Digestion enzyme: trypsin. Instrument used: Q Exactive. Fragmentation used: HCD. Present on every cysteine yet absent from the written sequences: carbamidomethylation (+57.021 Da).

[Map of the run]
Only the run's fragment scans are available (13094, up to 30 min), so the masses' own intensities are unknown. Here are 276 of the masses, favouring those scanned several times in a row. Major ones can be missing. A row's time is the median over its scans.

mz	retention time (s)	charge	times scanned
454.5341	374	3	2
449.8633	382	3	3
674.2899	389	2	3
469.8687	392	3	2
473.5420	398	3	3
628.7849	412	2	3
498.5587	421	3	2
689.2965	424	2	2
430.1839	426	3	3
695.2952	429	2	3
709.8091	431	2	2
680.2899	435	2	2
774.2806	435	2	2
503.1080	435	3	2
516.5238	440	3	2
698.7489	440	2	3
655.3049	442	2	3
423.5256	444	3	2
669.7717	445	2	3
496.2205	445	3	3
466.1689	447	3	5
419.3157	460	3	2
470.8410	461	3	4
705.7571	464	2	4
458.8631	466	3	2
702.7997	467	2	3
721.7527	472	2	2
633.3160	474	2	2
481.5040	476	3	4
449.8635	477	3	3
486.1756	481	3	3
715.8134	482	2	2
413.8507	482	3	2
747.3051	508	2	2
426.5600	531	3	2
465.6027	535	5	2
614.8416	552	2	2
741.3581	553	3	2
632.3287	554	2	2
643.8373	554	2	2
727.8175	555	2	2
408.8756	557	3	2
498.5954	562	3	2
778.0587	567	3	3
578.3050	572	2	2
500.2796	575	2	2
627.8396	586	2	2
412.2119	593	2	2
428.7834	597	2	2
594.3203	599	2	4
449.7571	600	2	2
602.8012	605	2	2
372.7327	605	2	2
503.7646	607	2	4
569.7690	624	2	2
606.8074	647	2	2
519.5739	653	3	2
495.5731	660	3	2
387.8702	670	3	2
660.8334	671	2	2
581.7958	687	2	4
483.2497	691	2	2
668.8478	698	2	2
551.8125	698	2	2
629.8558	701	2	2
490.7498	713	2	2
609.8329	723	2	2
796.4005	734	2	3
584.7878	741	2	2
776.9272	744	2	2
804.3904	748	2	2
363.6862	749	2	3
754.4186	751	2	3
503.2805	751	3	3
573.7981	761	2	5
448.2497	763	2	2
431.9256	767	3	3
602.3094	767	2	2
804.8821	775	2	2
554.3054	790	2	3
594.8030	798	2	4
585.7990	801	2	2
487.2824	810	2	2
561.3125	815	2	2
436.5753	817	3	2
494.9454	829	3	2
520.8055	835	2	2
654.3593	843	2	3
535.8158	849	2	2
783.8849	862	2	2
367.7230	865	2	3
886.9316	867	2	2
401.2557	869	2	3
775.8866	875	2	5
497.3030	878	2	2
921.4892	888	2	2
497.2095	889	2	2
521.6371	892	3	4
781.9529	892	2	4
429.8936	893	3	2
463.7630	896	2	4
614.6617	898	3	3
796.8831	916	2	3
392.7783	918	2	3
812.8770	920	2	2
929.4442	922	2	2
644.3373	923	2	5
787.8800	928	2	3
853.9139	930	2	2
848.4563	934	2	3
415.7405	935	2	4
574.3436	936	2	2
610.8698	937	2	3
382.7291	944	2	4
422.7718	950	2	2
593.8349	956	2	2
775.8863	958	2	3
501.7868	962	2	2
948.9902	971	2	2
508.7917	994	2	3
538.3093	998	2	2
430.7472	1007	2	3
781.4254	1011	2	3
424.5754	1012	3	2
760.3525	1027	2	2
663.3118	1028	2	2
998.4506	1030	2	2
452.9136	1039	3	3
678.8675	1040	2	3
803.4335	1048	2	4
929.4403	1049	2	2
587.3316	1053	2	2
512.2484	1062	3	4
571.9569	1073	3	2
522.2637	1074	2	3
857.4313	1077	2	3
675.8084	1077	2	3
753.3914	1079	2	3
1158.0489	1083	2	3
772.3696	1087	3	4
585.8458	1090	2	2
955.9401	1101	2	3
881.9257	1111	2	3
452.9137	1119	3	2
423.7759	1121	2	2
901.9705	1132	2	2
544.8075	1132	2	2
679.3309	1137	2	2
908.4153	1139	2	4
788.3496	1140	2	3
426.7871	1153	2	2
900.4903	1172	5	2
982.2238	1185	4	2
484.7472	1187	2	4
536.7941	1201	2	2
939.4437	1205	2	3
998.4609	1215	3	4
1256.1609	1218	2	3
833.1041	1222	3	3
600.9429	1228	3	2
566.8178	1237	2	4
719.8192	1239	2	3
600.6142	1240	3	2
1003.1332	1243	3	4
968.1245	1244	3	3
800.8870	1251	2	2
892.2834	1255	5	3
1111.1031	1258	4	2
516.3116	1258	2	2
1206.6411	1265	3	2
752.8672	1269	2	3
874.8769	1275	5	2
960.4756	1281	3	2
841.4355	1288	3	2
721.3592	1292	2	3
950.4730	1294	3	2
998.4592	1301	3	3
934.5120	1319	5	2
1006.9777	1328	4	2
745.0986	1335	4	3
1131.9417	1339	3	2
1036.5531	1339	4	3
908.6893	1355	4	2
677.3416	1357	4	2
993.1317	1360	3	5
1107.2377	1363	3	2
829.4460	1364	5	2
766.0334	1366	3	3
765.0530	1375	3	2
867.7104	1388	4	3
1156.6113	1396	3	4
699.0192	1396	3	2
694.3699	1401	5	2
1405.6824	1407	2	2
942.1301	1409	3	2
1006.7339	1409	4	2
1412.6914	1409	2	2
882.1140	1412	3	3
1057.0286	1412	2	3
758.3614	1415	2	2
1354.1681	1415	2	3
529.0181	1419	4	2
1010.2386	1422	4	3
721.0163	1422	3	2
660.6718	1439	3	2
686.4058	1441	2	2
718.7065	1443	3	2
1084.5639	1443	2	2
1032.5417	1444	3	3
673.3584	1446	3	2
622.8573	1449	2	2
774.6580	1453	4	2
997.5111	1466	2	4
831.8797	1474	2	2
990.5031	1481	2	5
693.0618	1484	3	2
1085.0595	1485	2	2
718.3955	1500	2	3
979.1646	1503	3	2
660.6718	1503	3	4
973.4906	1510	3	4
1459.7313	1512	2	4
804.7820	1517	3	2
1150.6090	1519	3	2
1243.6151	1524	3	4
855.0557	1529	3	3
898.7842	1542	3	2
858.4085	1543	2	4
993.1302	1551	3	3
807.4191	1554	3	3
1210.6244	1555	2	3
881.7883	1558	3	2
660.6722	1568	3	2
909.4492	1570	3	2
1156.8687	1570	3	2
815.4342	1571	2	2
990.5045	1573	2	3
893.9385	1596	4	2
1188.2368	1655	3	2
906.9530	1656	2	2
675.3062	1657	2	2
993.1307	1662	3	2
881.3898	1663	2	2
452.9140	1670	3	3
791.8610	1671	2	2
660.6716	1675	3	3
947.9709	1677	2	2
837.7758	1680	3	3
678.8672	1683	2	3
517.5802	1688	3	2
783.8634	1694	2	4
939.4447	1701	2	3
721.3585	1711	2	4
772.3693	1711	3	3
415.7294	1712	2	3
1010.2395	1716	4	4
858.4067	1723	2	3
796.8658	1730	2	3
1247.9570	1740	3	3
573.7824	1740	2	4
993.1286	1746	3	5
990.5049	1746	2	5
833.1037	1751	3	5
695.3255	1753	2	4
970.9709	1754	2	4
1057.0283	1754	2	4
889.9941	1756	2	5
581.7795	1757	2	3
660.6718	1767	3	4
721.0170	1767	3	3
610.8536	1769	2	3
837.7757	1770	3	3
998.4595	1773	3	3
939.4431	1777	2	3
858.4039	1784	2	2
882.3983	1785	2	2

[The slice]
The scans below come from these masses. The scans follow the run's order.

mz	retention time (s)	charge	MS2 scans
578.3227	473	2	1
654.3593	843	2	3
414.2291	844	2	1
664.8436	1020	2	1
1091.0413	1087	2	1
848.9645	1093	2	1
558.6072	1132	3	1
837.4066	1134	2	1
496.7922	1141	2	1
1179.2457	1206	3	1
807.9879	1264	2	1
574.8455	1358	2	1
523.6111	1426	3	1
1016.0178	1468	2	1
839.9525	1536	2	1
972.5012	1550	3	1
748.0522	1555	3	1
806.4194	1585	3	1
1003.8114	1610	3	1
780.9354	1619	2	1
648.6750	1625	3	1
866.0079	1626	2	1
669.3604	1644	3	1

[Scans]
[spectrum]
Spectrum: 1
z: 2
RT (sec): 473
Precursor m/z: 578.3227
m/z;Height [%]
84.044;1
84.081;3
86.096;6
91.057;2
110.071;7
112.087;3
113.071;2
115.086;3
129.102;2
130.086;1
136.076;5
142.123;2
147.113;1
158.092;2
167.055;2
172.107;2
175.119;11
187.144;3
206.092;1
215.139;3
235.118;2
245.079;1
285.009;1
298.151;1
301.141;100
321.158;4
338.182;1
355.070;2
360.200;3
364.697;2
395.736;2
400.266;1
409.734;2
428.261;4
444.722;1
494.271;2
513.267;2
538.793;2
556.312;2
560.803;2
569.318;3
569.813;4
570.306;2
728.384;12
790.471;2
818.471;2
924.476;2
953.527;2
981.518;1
Assignments: y6 at 728.384, y1 at 175.119, imm. H at 110.071, imm. L/I at 86.096, imm. Y at 136.076, b4 at 428.261, precursor-NH3++ at 569.813, y2-NH3 at 321.158, precursor-H2O++ at 569.318, imm. R-NH3 at 112.087, b7++ at 360.200, a2 at 187.144, b2 at 215.139, y4 at 494.271, y8-NH3 at 924.476, y9-NH3++ at 513.267, y1-NH3 at 158.092, y6++ at 364.697, a9 at 953.527, b8++ at 409.734, a4 at 400.266, y2 at 338.182, b9 at 981.518
Best candidate: LTGRPHGVYR (very high, 99%)

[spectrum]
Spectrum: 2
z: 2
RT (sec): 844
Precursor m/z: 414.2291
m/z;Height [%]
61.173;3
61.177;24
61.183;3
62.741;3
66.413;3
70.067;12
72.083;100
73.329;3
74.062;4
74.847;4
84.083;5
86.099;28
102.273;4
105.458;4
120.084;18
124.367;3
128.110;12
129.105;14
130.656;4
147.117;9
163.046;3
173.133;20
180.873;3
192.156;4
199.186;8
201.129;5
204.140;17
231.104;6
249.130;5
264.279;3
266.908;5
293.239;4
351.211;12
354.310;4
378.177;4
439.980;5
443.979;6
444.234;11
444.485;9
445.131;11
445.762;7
Assignments: no ion series assigned
Best candidate: unknown

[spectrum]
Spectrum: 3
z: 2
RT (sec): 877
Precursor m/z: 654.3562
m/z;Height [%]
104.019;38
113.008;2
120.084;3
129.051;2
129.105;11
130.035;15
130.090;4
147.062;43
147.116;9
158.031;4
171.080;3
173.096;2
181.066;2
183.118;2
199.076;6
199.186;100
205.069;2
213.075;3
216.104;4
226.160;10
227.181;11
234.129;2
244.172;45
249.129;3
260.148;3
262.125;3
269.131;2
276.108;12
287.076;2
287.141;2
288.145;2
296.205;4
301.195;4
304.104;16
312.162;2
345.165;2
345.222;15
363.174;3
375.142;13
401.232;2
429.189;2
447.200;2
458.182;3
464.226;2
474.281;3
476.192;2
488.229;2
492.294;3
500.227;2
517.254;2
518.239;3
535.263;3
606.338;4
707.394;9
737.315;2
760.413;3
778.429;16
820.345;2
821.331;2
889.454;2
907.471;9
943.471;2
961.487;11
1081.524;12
Assignments: no ion series assigned
Best candidate: no reliable match

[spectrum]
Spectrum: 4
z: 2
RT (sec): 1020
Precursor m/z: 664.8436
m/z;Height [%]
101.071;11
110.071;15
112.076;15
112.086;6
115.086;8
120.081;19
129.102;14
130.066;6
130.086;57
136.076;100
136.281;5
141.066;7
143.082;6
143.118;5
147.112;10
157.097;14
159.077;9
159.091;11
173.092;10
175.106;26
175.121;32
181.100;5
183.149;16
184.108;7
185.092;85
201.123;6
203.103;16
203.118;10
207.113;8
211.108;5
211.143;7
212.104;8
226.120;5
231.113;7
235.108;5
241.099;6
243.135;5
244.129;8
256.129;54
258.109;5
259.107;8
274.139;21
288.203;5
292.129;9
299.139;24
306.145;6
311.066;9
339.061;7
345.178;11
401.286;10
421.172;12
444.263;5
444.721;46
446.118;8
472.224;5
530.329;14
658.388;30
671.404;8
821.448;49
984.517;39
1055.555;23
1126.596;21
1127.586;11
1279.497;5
Assignments: imm. Y at 136.076, b2-H2O at 185.092, b3-H2O at 256.129, y6 at 821.448, y7 at 984.517, y1 at 175.121, y5 at 658.388, a2 at 175.106, y8 at 1055.555, y9 at 1126.596, b3 at 274.139, b2 at 203.103, y4 at 530.329, YQE internal at 421.172, imm. Q at 101.071, b4 at 345.178, y3 at 401.286, TA internal at 173.092, YQ internal at 292.129, AY-CO internal at 207.113, AA-CO internal at 115.086, TAA internal at 244.129, AAY internal at 306.145, AA internal at 143.082, imm. R-NH3 at 112.086, TAA-H2O internal at 226.120, QE internal at 258.109, y2 at 288.203, EI internal at 243.135, AY internal at 235.108
Best candidate: TTAAYYQEILR (very high, 99%)

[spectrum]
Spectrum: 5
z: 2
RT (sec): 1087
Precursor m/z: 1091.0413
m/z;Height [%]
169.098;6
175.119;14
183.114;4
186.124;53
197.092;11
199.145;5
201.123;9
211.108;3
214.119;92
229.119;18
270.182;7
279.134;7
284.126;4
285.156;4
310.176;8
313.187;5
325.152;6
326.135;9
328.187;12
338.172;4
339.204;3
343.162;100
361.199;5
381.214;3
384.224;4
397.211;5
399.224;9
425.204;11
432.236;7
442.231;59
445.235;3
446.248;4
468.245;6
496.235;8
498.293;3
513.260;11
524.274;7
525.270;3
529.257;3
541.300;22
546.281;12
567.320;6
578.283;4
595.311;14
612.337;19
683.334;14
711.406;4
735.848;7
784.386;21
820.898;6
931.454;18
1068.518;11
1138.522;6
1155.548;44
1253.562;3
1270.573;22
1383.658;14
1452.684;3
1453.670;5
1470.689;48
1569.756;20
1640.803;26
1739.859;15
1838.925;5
Assignments: b3 at 343.162, b2 at 214.119, b4 at 442.231, a2 at 186.124, y12 at 1470.689, y9 at 1155.548, y14 at 1640.803, b5 at 541.300, y10 at 1270.573, y6 at 784.386, y13 at 1569.756, b6 at 612.337, VE internal at 229.119, y7 at 931.454, y15 at 1739.859, y5 at 683.334, y1 at 175.119, b6-NH3 at 595.311, y11 at 1383.658, VEV internal at 328.187, y4 at 546.281, b2-NH3 at 197.092, y8 at 1068.518, b4-NH3 at 425.204, EVVA internal at 399.224, b3-NH3 at 326.135, SI internal at 201.123, VEV-H2O internal at 310.176, VVA internal at 270.182, y3 at 432.236, b5-NH3 at 524.274, y12++ at 735.848, y14++ at 820.898, b3-H2O at 325.152, y9-NH3 at 1138.522, y2 at 361.199, y12-NH3 at 1453.670, y16 at 1838.925, VV internal at 199.145, b7 at 711.406, SI-H2O internal at 183.114, y9++ at 578.283, VE-H2O internal at 211.108, y4-NH3 at 529.257, y12-H2O at 1452.684
Best candidate: NVEVVAVSIDSHFTHNAWR (very high, 99%)

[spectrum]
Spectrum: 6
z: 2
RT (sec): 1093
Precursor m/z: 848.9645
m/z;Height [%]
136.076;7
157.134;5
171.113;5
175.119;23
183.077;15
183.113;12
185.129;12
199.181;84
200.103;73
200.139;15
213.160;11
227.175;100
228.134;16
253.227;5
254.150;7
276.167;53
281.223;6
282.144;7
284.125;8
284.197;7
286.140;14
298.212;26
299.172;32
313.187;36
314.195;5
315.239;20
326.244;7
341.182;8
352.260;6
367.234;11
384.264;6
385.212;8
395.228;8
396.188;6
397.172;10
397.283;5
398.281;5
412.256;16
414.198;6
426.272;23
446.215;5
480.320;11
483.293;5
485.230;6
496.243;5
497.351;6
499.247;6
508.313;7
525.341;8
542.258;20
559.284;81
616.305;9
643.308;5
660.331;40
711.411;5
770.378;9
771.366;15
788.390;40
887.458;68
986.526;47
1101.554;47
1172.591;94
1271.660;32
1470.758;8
Assignments: no ion series assigned
Best candidate: none found

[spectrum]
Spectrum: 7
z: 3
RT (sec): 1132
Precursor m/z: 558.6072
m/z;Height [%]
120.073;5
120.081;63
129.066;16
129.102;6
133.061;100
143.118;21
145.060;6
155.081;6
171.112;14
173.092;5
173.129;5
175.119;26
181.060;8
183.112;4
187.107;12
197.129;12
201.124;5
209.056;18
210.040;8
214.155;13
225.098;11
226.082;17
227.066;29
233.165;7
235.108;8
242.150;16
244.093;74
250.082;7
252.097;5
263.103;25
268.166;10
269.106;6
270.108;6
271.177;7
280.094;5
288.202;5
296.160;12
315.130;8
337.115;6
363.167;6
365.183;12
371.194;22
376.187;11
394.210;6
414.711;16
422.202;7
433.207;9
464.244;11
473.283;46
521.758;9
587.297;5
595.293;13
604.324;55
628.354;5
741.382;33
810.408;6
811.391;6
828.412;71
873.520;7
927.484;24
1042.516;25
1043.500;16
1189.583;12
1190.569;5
Assignments: b2 at 244.093, y7 at 828.412, imm. F at 120.081, y5 at 604.324, y4 at 473.283, y6 at 741.382, b2-NH3 at 227.066, y1 at 175.119, y9 at 1042.516, FD internal at 263.103, y8 at 927.484, y6++ at 371.194, GL-CO internal at 143.118, b2-H2O at 226.082, AG internal at 129.066, QI internal at 242.150, y7++ at 414.711, GL internal at 171.112, y10++ at 595.293, QI-CO internal at 214.155, y10 at 1189.583, VS internal at 187.107, y8++ at 464.244, SH internal at 225.098, LFD internal at 376.187, y9++ at 521.758, GLFD internal at 433.207, FD-CO internal at 235.108, b3 at 315.130, y2-NH3 at 271.177, y7-NH3 at 811.391, HM internal at 269.106, y7-H2O at 810.408, y2 at 288.202, y5-NH3 at 587.297
Best candidate: DQAGLFDVSHMGQIR (very high, 99%)

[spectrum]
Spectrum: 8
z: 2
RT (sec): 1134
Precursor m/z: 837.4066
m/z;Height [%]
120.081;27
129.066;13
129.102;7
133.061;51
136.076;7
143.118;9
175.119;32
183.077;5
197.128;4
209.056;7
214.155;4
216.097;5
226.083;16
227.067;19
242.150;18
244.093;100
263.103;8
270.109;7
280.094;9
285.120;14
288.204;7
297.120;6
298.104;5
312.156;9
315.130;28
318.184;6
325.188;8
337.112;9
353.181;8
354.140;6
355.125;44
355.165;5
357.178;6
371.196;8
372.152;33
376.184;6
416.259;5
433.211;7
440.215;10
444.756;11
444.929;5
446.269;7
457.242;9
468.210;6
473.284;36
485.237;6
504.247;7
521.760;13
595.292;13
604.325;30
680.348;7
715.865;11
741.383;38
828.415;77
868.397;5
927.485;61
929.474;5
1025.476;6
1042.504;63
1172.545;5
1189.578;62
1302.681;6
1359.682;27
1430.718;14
Same neutral mass as scan 7, in a different charge state and at about the same time. Shared peaks include that scan's y5, y6, y7, y8, y9, y9++, y10 and y10++.
Assignments: b2 at 244.093, y7 at 828.415, y9 at 1042.504, y10 at 1189.578, y8 at 927.485, b4-NH3 at 355.125, y6 at 741.383, y4 at 473.284, b4 at 372.152, y1 at 175.119, y5 at 604.325, b3 at 315.130, imm. F at 120.081, y12 at 1359.682, b2-NH3 at 227.067, QI internal at 242.150, b2-H2O at 226.083, y13 at 1430.718, y10++ at 595.292, y9++ at 521.760, AG internal at 129.066, y13++ at 715.865, a5 at 457.242, FD internal at 263.103, GLFD internal at 433.211, y2 at 288.204, y12++ at 680.348, b5-NH3 at 468.210, b4-H2O at 354.140, LFD internal at 376.184, b5 at 485.237, b3-H2O at 297.120, GLF internal at 318.184, y9-NH3 at 1025.476, y10-NH3 at 1172.545, b3-NH3 at 298.104, a2 at 216.097, y3 at 416.259, QI-CO internal at 214.155
Best candidate: DQAGLFDVSHMGQIR (very high, 98%)

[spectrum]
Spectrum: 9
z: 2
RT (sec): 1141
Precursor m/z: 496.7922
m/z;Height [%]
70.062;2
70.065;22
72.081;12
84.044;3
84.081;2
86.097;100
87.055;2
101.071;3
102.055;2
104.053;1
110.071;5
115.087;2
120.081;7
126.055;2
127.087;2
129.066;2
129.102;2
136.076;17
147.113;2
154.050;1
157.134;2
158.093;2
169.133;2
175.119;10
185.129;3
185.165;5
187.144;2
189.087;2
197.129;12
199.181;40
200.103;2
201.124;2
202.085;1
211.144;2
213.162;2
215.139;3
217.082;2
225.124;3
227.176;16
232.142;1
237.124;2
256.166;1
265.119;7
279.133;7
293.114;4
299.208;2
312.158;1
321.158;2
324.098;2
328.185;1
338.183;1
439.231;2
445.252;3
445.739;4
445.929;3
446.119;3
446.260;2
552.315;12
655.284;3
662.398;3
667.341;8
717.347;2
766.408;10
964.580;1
Assignments: imm. L/I at 86.097, a2 at 199.181, imm. Y at 136.076, b2 at 227.176, y4 at 552.315, LT-H2O internal at 197.129, imm. V at 72.081, y1 at 175.119, y6 at 766.408, y5 at 667.341, TY internal at 265.119, LV-CO internal at 185.165, LT internal at 215.139, y2-NH3 at 321.158, y1-NH3 at 158.093, y3 at 439.231, LV internal at 213.162, TY-CO internal at 237.124, LT-CO internal at 187.144, y2 at 338.183, LVD internal at 328.185
Best candidate: LLVDLTYR (high, 95%)

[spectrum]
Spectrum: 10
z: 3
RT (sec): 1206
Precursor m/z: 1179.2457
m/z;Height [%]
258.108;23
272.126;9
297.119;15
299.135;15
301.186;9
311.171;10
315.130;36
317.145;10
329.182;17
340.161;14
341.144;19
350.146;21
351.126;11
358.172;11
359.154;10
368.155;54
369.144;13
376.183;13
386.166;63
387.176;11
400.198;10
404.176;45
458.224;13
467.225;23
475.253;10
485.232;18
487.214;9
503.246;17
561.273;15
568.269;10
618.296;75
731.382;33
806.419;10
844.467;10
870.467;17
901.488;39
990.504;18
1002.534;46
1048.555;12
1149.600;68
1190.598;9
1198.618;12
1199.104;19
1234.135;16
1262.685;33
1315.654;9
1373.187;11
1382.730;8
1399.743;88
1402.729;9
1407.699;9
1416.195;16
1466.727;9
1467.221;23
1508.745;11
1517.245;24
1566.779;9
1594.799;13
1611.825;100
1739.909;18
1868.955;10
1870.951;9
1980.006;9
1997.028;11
Assignments: y15 at 1611.825, y13 at 1399.743, y6 at 618.296, y11 at 1149.600, b5-H2O at 386.166, y10 at 1002.534, b5 at 404.176, y9 at 901.488, b4-H2O at 315.130, y12 at 1262.685, y7 at 731.382, y27++ at 1517.245, b3-H2O at 258.108, y26++ isotope at 1467.221, PDH internal at 350.146, y16 at 1739.909, y18-NH3++ at 990.504, b6-H2O at 485.232, b6 at 503.246, y16++ at 870.467, TGAV internal at 329.182, y22++ at 1234.135, y25++ at 1416.195, y5 at 561.273, y15-NH3 at 1594.799, a5 at 376.183, y19++ at 1048.555, y21++ at 1198.618, y27-NH3++ at 1508.745, y18 at 1997.028, y8 at 844.467, y15++ at 806.419, NWV internal at 400.198, STGA internal at 317.145, y17 at 1868.955, a6 at 475.253, y28++ at 1566.779, y25-NH3++ at 1407.699, y23++ at 1315.654, y26++ at 1466.727, y18-NH3 at 1980.006, y13-NH3 at 1382.730
Best candidate: SSTGAVTTSNYANWVQEKPDHLFTGLIGGTNNR (very high, 99%)

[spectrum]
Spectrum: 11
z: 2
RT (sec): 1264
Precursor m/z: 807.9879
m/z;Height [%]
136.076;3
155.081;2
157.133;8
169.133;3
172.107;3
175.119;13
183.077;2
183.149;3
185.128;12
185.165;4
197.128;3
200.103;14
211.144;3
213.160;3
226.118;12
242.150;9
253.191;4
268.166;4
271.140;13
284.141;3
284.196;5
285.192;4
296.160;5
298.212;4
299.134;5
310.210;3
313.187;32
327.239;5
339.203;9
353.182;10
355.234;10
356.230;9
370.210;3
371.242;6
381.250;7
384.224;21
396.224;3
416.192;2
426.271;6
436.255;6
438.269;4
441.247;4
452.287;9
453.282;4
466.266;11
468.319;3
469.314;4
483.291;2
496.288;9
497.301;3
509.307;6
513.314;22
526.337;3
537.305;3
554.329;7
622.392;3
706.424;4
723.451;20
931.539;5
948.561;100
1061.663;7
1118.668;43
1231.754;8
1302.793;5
Assignments: y8 at 948.561, y10 at 1118.668, b3 at 313.187, y4 at 513.314, b4 at 384.224, y6 at 723.451, AQ internal at 200.103, y1 at 175.119, AQA internal at 271.140, PQ internal at 226.118, b2 at 185.128, y8-NH3++ at 466.266, AIGL internal at 355.234, LPQ internal at 339.203, LPLQ internal at 452.287, LQ internal at 242.150, y4-NH3 at 496.288, a4 at 356.230, y11 at 1231.754, a2 at 157.133, IGLP internal at 381.250, b6 at 554.329, LPQP internal at 436.255, IGL internal at 284.196, y8-NH3 at 931.539, b3-NH3 at 296.160, y12 at 1302.793, GLP internal at 268.166, a3 at 285.192, y6-NH3 at 706.424, LP internal at 211.144, b6-NH3 at 537.305, QAIG internal at 370.210, a6 at 526.337, LP-CO internal at 183.149, GLPQ internal at 396.224, AQ-CO internal at 172.107
Best candidate: LAQAIGLPQPLPLQR (very high, 99%)

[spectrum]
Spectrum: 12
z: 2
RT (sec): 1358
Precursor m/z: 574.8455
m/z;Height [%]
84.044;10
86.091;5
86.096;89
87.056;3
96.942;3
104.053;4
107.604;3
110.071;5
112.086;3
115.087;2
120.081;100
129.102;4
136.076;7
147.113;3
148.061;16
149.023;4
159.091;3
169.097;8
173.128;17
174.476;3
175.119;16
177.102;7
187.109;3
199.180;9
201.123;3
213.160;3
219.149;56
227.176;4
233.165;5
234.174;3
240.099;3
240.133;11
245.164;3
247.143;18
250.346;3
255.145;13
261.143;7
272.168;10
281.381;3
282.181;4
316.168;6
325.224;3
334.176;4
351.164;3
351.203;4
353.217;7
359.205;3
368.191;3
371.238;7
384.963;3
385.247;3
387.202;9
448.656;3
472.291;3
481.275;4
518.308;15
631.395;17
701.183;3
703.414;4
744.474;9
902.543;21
Assignments: imm. F at 120.081, imm. L/I at 86.096, a2 at 219.149, y8 at 902.543, b2 at 247.143, y5 at 631.395, y1 at 175.119, y4 at 518.308, y2-NH3 at 255.145, y2 at 272.168, b4-H2O at 387.202, II-CO internal at 199.180, y6 at 744.474, VS-H2O internal at 169.097, y3 at 371.238, b3-H2O at 316.168, II internal at 227.176, b3 at 334.176, VS internal at 187.109, imm. R-NH3 at 112.086
Best candidate: FVSAIIFVPR (very high, 99%)

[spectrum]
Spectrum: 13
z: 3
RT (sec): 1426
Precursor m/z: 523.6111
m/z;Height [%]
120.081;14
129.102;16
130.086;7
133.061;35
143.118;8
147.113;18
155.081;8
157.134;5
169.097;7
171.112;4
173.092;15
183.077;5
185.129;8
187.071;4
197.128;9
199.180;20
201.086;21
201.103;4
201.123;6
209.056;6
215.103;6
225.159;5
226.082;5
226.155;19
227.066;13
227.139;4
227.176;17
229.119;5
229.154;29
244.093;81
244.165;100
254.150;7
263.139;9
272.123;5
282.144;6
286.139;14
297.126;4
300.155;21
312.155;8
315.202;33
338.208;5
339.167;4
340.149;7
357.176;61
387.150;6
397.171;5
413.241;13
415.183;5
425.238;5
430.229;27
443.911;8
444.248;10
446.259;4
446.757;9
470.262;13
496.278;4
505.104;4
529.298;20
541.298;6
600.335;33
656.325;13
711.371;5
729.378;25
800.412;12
Assignments: y2 at 244.165, b2 at 244.093, b3 at 357.176, y3 at 315.202, y6 at 600.335, y4 at 430.229, y7 at 729.378, IAD internal at 300.155, AE internal at 201.086, y5 at 529.298, LI-CO internal at 199.180, y2-H2O at 226.155, y1 at 147.113, LI internal at 227.176, y1-H2O at 129.102, AE-CO internal at 173.092, AVD internal at 286.139, b4 at 470.262, LIAD internal at 413.241, b2-NH3 at 227.066, b6 at 656.325, y8 at 800.412, AV-CO internal at 143.118, IA internal at 185.129, AP internal at 169.097, y1-NH3 at 130.086, b3-NH3 at 340.149, DL-CO internal at 201.123, b5 at 541.298, VD internal at 215.103, AE-H2O internal at 183.077, b2-H2O at 226.082, DL internal at 229.119, y7-H2O at 711.371, IA-CO internal at 157.134, AEA internal at 272.123, EAVD internal at 415.183, b3-H2O at 339.167, AV internal at 171.112, y2-NH3 at 227.139, AD internal at 187.071
Best candidate: DQLIADLAEAVDAPK (very high, 99%)

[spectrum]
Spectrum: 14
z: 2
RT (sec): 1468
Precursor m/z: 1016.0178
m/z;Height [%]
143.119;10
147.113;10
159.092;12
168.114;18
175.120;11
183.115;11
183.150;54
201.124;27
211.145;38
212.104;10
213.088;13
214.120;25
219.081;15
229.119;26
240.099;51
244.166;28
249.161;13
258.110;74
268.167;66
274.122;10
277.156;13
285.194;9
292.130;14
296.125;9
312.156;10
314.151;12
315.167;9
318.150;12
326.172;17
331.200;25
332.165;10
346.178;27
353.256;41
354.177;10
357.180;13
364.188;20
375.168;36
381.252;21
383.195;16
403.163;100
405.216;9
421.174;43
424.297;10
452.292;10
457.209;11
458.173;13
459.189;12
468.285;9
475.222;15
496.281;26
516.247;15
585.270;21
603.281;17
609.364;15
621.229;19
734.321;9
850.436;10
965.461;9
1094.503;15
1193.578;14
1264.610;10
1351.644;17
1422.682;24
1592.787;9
Assignments: PLG internal at 268.167, y2 at 244.166, a2 at 201.124, b5 at 496.281, b2 at 229.119, y3 at 331.200, y13 at 1422.682, PLGI internal at 381.252, y12 at 1351.644, b3 at 326.172, DPLG internal at 383.195, b6 at 609.364, y9 at 1094.503, y10 at 1193.578, NEL internal at 357.180, y11 at 1264.610, PLGIA internal at 452.292, y1 at 147.113, y7 at 850.436, y8 at 965.461, a5 at 468.285, y15 at 1592.787
Best candidate: LDPLGIASAVEDYNELSPK (very high, 99%)

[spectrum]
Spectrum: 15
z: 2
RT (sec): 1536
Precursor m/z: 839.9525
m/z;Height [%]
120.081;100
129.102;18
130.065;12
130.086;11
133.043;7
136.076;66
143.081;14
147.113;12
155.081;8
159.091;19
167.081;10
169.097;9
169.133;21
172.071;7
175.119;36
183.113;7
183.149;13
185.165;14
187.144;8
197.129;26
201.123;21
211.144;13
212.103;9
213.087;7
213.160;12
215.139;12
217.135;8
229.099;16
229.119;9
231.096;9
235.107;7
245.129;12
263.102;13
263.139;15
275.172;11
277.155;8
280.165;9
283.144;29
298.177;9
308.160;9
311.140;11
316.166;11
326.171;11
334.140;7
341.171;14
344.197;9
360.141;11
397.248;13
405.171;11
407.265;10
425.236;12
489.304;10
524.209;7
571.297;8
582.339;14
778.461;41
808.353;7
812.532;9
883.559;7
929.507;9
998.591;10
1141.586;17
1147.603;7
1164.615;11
Assignments: imm. F at 120.081, imm. Y at 136.076, y1-H2O at 129.102, b2 at 143.081, y1 at 147.113, y3 at 275.172, b4 at 405.171, y1-NH3 at 130.086, y5 at 489.304, y10 at 998.591, y8 at 812.532, AFD internal at 334.140, y9 at 883.559
Best candidate: AAFDYLDAPILTIAGK (very high, 99%)

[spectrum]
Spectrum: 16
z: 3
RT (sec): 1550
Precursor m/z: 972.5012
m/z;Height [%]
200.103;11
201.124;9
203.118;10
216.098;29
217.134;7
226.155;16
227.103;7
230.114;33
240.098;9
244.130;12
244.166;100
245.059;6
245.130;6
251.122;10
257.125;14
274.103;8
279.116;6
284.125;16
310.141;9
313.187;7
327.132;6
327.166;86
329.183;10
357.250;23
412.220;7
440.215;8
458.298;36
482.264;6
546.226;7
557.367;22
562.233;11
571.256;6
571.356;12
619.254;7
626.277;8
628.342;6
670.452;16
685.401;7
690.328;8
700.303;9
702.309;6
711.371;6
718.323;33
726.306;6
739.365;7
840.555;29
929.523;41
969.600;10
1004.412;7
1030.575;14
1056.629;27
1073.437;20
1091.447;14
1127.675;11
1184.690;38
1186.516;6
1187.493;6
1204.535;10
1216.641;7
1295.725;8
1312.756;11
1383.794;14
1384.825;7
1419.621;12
Assignments: y2 at 244.166, y12 at 1184.690, y4 at 458.298, b7 at 718.323, SQ internal at 216.098, y8 at 840.555, y10 at 1056.629, y3 at 357.250, y5 at 557.367, b11-H2O at 1073.437, y2-H2O at 226.155, y6 at 670.452, GPE internal at 284.125, y14 at 1383.794, AQG internal at 257.125, b11 at 1091.447, b14 at 1419.621, y11 at 1127.675, b5 at 562.233, AQ internal at 200.103, y13 at 1312.756, a2 at 251.122, b12 at 1204.535, ISQ internal at 329.183, y9 at 969.600, SI internal at 201.124, SEG internal at 274.103, PEGVG internal at 440.215, a7 at 690.328, y13-NH3 at 1295.725, b10 at 1004.412, QIA internal at 313.187, b6 at 619.254, PE internal at 227.103, b12-H2O at 1186.516, b2 at 279.116
Best candidate: FMGPEGVGNDSISQIAQGASEGLLVTLPK (very high, 99%)

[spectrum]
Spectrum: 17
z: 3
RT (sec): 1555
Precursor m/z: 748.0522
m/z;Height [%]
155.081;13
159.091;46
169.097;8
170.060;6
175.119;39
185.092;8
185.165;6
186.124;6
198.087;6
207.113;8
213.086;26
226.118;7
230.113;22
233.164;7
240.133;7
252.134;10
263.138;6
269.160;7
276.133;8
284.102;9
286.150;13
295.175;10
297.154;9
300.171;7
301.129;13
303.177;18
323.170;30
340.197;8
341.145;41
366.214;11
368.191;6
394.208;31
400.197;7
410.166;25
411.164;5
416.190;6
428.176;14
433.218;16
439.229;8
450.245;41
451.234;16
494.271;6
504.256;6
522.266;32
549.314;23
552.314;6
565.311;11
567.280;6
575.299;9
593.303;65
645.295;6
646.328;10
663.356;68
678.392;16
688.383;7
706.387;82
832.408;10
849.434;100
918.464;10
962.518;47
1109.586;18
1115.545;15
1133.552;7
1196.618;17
Assignments: no ion series assigned
Best candidate: none found

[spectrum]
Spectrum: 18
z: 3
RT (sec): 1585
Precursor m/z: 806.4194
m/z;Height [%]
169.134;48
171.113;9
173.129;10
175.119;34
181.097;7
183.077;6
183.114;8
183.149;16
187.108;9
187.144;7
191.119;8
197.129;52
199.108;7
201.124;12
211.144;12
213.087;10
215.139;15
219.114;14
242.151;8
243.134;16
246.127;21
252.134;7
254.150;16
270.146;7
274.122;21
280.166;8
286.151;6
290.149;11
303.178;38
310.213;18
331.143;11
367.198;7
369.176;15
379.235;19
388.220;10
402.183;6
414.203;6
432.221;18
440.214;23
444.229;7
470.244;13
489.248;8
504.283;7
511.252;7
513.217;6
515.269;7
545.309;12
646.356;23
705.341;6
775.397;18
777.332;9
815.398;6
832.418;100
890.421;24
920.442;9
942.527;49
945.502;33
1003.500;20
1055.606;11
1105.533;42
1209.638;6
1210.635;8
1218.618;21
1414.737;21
Assignments: y7 at 832.418, PV internal at 197.129, PV-CO internal at 169.134, y9 at 1105.533, y2 at 303.178, y1 at 175.119, y8 at 945.502, b9 at 890.421, y5 at 646.356, y12 at 1414.737, LC-CO internal at 246.127, LC internal at 274.122, y10 at 1218.618, b10 at 1003.500, y6 at 775.397, IPV internal at 310.213, y3 at 432.221, IP-CO internal at 183.149, LE internal at 243.134, TL internal at 215.139, b2 at 219.114, PVLC internal at 470.244, y4 at 545.309, IP internal at 211.144, CGL internal at 331.143, b3 at 290.149, GL internal at 171.113, b8 at 777.332, b5 at 489.248, a2 at 191.119, TL-CO internal at 187.144, CGLI internal at 444.229, y2-NH3 at 286.151, y7-NH3 at 815.398, ACGL internal at 402.183
Best candidate: FAAAQACGLIPVLCIGETLEQR (very high, 99%)

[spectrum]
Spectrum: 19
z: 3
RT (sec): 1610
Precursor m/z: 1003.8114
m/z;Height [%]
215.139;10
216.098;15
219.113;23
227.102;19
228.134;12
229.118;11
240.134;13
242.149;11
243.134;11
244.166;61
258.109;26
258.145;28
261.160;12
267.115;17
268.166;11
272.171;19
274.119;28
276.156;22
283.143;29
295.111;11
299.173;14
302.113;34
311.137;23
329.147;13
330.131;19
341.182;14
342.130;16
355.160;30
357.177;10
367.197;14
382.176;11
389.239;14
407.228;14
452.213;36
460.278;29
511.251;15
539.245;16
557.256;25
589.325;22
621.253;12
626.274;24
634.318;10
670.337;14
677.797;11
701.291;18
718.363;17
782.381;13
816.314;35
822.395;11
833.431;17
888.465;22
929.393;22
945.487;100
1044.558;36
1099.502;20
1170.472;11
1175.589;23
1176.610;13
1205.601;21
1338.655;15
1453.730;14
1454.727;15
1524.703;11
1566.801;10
Assignments: y9 at 945.487, y10 at 1044.558, PEQ internal at 355.160, y4 at 460.278, y2-H2O at 258.145, EQA-H2O internal at 311.137, y11 at 1175.589, y2 at 276.156, y8 at 888.465, y5 at 589.325, b10 at 1099.502, EEA internal at 330.131, y6 at 718.363, y12 at 1338.655, y7-H2O++ at 407.228, y3 at 389.239, EQA internal at 329.147, GGI internal at 228.134, AFY internal at 382.176, b14 at 1524.703, GGIE internal at 357.177
Best candidate: GILN[Deamidated]GDYDHLPEQAFYMVGGIEEAIEK (moderate, 75%)

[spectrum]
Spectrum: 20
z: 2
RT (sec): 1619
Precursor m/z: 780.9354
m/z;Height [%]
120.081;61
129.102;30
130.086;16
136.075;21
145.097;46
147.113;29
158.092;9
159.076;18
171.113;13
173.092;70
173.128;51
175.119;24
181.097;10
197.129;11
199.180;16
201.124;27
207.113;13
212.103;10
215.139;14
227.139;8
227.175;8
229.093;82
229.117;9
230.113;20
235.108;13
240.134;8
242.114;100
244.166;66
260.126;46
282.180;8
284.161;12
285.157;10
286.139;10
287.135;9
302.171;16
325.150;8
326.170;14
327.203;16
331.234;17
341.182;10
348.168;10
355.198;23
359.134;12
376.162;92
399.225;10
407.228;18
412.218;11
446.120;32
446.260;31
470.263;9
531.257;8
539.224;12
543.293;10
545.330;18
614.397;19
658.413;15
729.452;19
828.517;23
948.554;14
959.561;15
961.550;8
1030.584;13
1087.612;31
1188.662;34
Assignments: b3-H2O at 242.114, b2 at 173.092, a2 at 145.097, b3 at 260.126, y12 at 1188.662, y4 at 446.260, y11 at 1087.612, y1-H2O at 129.102, y1 at 147.113, y8 at 828.517, b4-H2O at 355.198, TGA internal at 230.113, y7 at 729.452, y5 at 545.330, y3 at 331.234, y1-NH3 at 130.086, SIT internal at 302.171, y9 at 959.561, y6 at 658.413, y10 at 1030.584, SIT-H2O internal at 284.161, ALVD internal at 399.225, TGA-H2O internal at 212.103, VDA internal at 286.139
Best candidate: TASITGAMVALVDALK (very high, 99%)

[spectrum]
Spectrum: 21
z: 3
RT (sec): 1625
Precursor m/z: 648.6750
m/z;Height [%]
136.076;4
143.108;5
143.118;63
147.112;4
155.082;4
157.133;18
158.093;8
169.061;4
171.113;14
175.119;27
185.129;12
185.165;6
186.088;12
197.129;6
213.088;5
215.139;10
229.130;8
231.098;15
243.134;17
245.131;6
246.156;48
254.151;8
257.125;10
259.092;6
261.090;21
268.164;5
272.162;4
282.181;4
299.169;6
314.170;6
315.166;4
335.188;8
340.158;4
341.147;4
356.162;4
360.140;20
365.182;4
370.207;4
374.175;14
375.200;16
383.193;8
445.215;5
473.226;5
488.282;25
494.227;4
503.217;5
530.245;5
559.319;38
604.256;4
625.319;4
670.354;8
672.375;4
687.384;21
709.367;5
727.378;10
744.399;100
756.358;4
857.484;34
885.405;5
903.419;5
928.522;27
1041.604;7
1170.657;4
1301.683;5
Assignments: y7 at 744.399, a2 at 143.118, y2 at 246.156, y5 at 559.319, y8 at 857.484, y9 at 928.522, y1 at 175.119, y4 at 488.282, ME internal at 261.090, y6 at 687.384, TEE internal at 360.140, IA-CO internal at 157.133, EI internal at 243.134, y3 at 375.200, TE internal at 231.098, EIM internal at 374.175, b2 at 171.113, GQ internal at 186.088, IA internal at 185.129, GQA internal at 257.125, y7-NH3 at 727.378, IT internal at 215.139, b3-H2O at 254.151, b4-H2O at 383.193, y2-NH3 at 229.130, y6-H2O++ at 335.188, y6-NH3 at 670.354, y1-NH3 at 158.093, y10 at 1041.604, EE internal at 259.092, EIA internal at 314.170, IM internal at 245.131, LGQ internal at 299.169, IT-H2O internal at 197.129, b8-H2O at 885.405, b5 at 530.245, MEIA internal at 445.215, EEIM internal at 503.217, y12 at 1301.683, b8 at 903.419, TE-H2O internal at 213.088, ITEE internal at 473.226, b3 at 272.162, ALGQ internal at 370.207, b6-H2O at 625.319, b7-H2O at 756.358, EIM-H2O internal at 356.162, y11 at 1170.657
Best candidate: GITEEIMEIALGQALEAR (very high, 99%)

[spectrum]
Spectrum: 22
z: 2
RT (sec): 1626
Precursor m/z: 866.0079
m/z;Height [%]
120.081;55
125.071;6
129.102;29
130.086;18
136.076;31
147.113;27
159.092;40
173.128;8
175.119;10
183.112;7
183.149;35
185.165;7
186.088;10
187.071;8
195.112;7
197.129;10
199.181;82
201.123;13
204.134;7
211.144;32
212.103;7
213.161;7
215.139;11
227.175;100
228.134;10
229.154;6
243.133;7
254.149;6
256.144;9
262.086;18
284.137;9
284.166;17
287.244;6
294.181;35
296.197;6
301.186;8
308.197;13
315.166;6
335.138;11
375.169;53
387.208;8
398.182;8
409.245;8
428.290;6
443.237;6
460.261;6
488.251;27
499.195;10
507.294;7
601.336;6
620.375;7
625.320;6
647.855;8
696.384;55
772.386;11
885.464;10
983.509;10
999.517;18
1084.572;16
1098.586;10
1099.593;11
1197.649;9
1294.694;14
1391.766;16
Assignments: b2 at 227.175, a2 at 199.181, y12++ at 696.384, imm. F at 120.081, y2 at 294.181, IP-CO internal at 183.149, IP internal at 211.144, y1-H2O at 129.102, y1 at 147.113, y1-NH3 at 130.086, y9 at 1084.572, y12 at 1391.766, y11 at 1294.694, IPP internal at 308.197, LT internal at 215.139, y8 at 983.509, LT-H2O internal at 197.129, LN internal at 228.134, y10 at 1197.649, PPLT internal at 409.245, y11++ at 647.855, y4 at 507.294, y5 at 620.375, PP internal at 195.112, PPLTSE internal at 625.320
Best candidate: IIIPPLTSEFLNVFK (very high, 99%)

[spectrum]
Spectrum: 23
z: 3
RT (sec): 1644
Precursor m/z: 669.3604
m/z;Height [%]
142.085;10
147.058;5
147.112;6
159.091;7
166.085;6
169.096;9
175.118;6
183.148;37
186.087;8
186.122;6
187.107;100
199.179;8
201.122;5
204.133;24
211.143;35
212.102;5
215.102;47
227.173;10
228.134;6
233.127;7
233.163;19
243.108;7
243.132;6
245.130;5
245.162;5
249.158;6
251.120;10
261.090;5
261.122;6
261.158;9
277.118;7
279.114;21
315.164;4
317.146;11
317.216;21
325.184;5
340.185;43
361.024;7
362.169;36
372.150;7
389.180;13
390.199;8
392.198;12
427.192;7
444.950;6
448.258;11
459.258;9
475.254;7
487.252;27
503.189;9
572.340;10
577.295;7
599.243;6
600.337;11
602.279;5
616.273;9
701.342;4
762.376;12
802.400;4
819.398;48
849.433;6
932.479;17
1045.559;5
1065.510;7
Assignments: a2 at 187.107, y8 at 819.398, b2 at 215.102, PLE internal at 340.185, IP-CO internal at 183.148, b3 at 362.169, IP internal at 211.143, PLEF internal at 487.252, y2 at 204.133, y3 at 317.216, FI-CO internal at 233.163, y9 at 932.479, y7 at 762.376, PLEFL internal at 600.337, y4 at 448.258, LI internal at 227.173, FI internal at 261.158, LI-CO internal at 199.179, LEF internal at 390.199, GQ internal at 186.087, GGQE internal at 372.150, y5 at 577.295, b4 at 475.254, EF internal at 277.118, GGQ internal at 243.108, y1 at 147.112, y2-H2O at 186.122, IGG internal at 228.134, LE internal at 243.132, EM internal at 261.090, ML internal at 245.130, y10 at 1045.559
Best candidate: DVFIPLEFLIGGQEMLGK (very high, 99%)

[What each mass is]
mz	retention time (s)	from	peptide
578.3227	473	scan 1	LTGRPHGVYR
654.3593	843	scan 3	unknown
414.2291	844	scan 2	unknown
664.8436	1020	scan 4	TTAAYYQEILR
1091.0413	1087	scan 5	NVEVVAVSIDSHFTHNAWR
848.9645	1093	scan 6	unknown
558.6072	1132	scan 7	DQAGLFDVSHMGQIR
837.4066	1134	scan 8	DQAGLFDVSHMGQIR
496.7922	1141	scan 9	LLVDLTYR
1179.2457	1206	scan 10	SSTGAVTTSNYANWVQEKPDHLFTGLIGGTNNR
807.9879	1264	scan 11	LAQAIGLPQPLPLQR
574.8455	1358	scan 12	FVSAIIFVPR
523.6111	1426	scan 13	DQLIADLAEAVDAPK
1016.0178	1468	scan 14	LDPLGIASAVEDYNELSPK
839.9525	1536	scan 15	AAFDYLDAPILTIAGK
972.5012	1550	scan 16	FMGPEGVGNDSISQIAQGASEGLLVTLPK
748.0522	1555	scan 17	unknown
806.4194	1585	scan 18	FAAAQACGLIPVLCIGETLEQR
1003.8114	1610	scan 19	GILN[Deamidated]GDYDHLPEQAFYMVGGIEEAIEK (uncertain)
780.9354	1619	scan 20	TASITGAMVALVDALK
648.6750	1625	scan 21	GITEEIMEIALGQALEAR
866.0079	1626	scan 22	IIIPPLTSEFLNVFK
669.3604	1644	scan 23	DVFIPLEFLIGGQEMLGK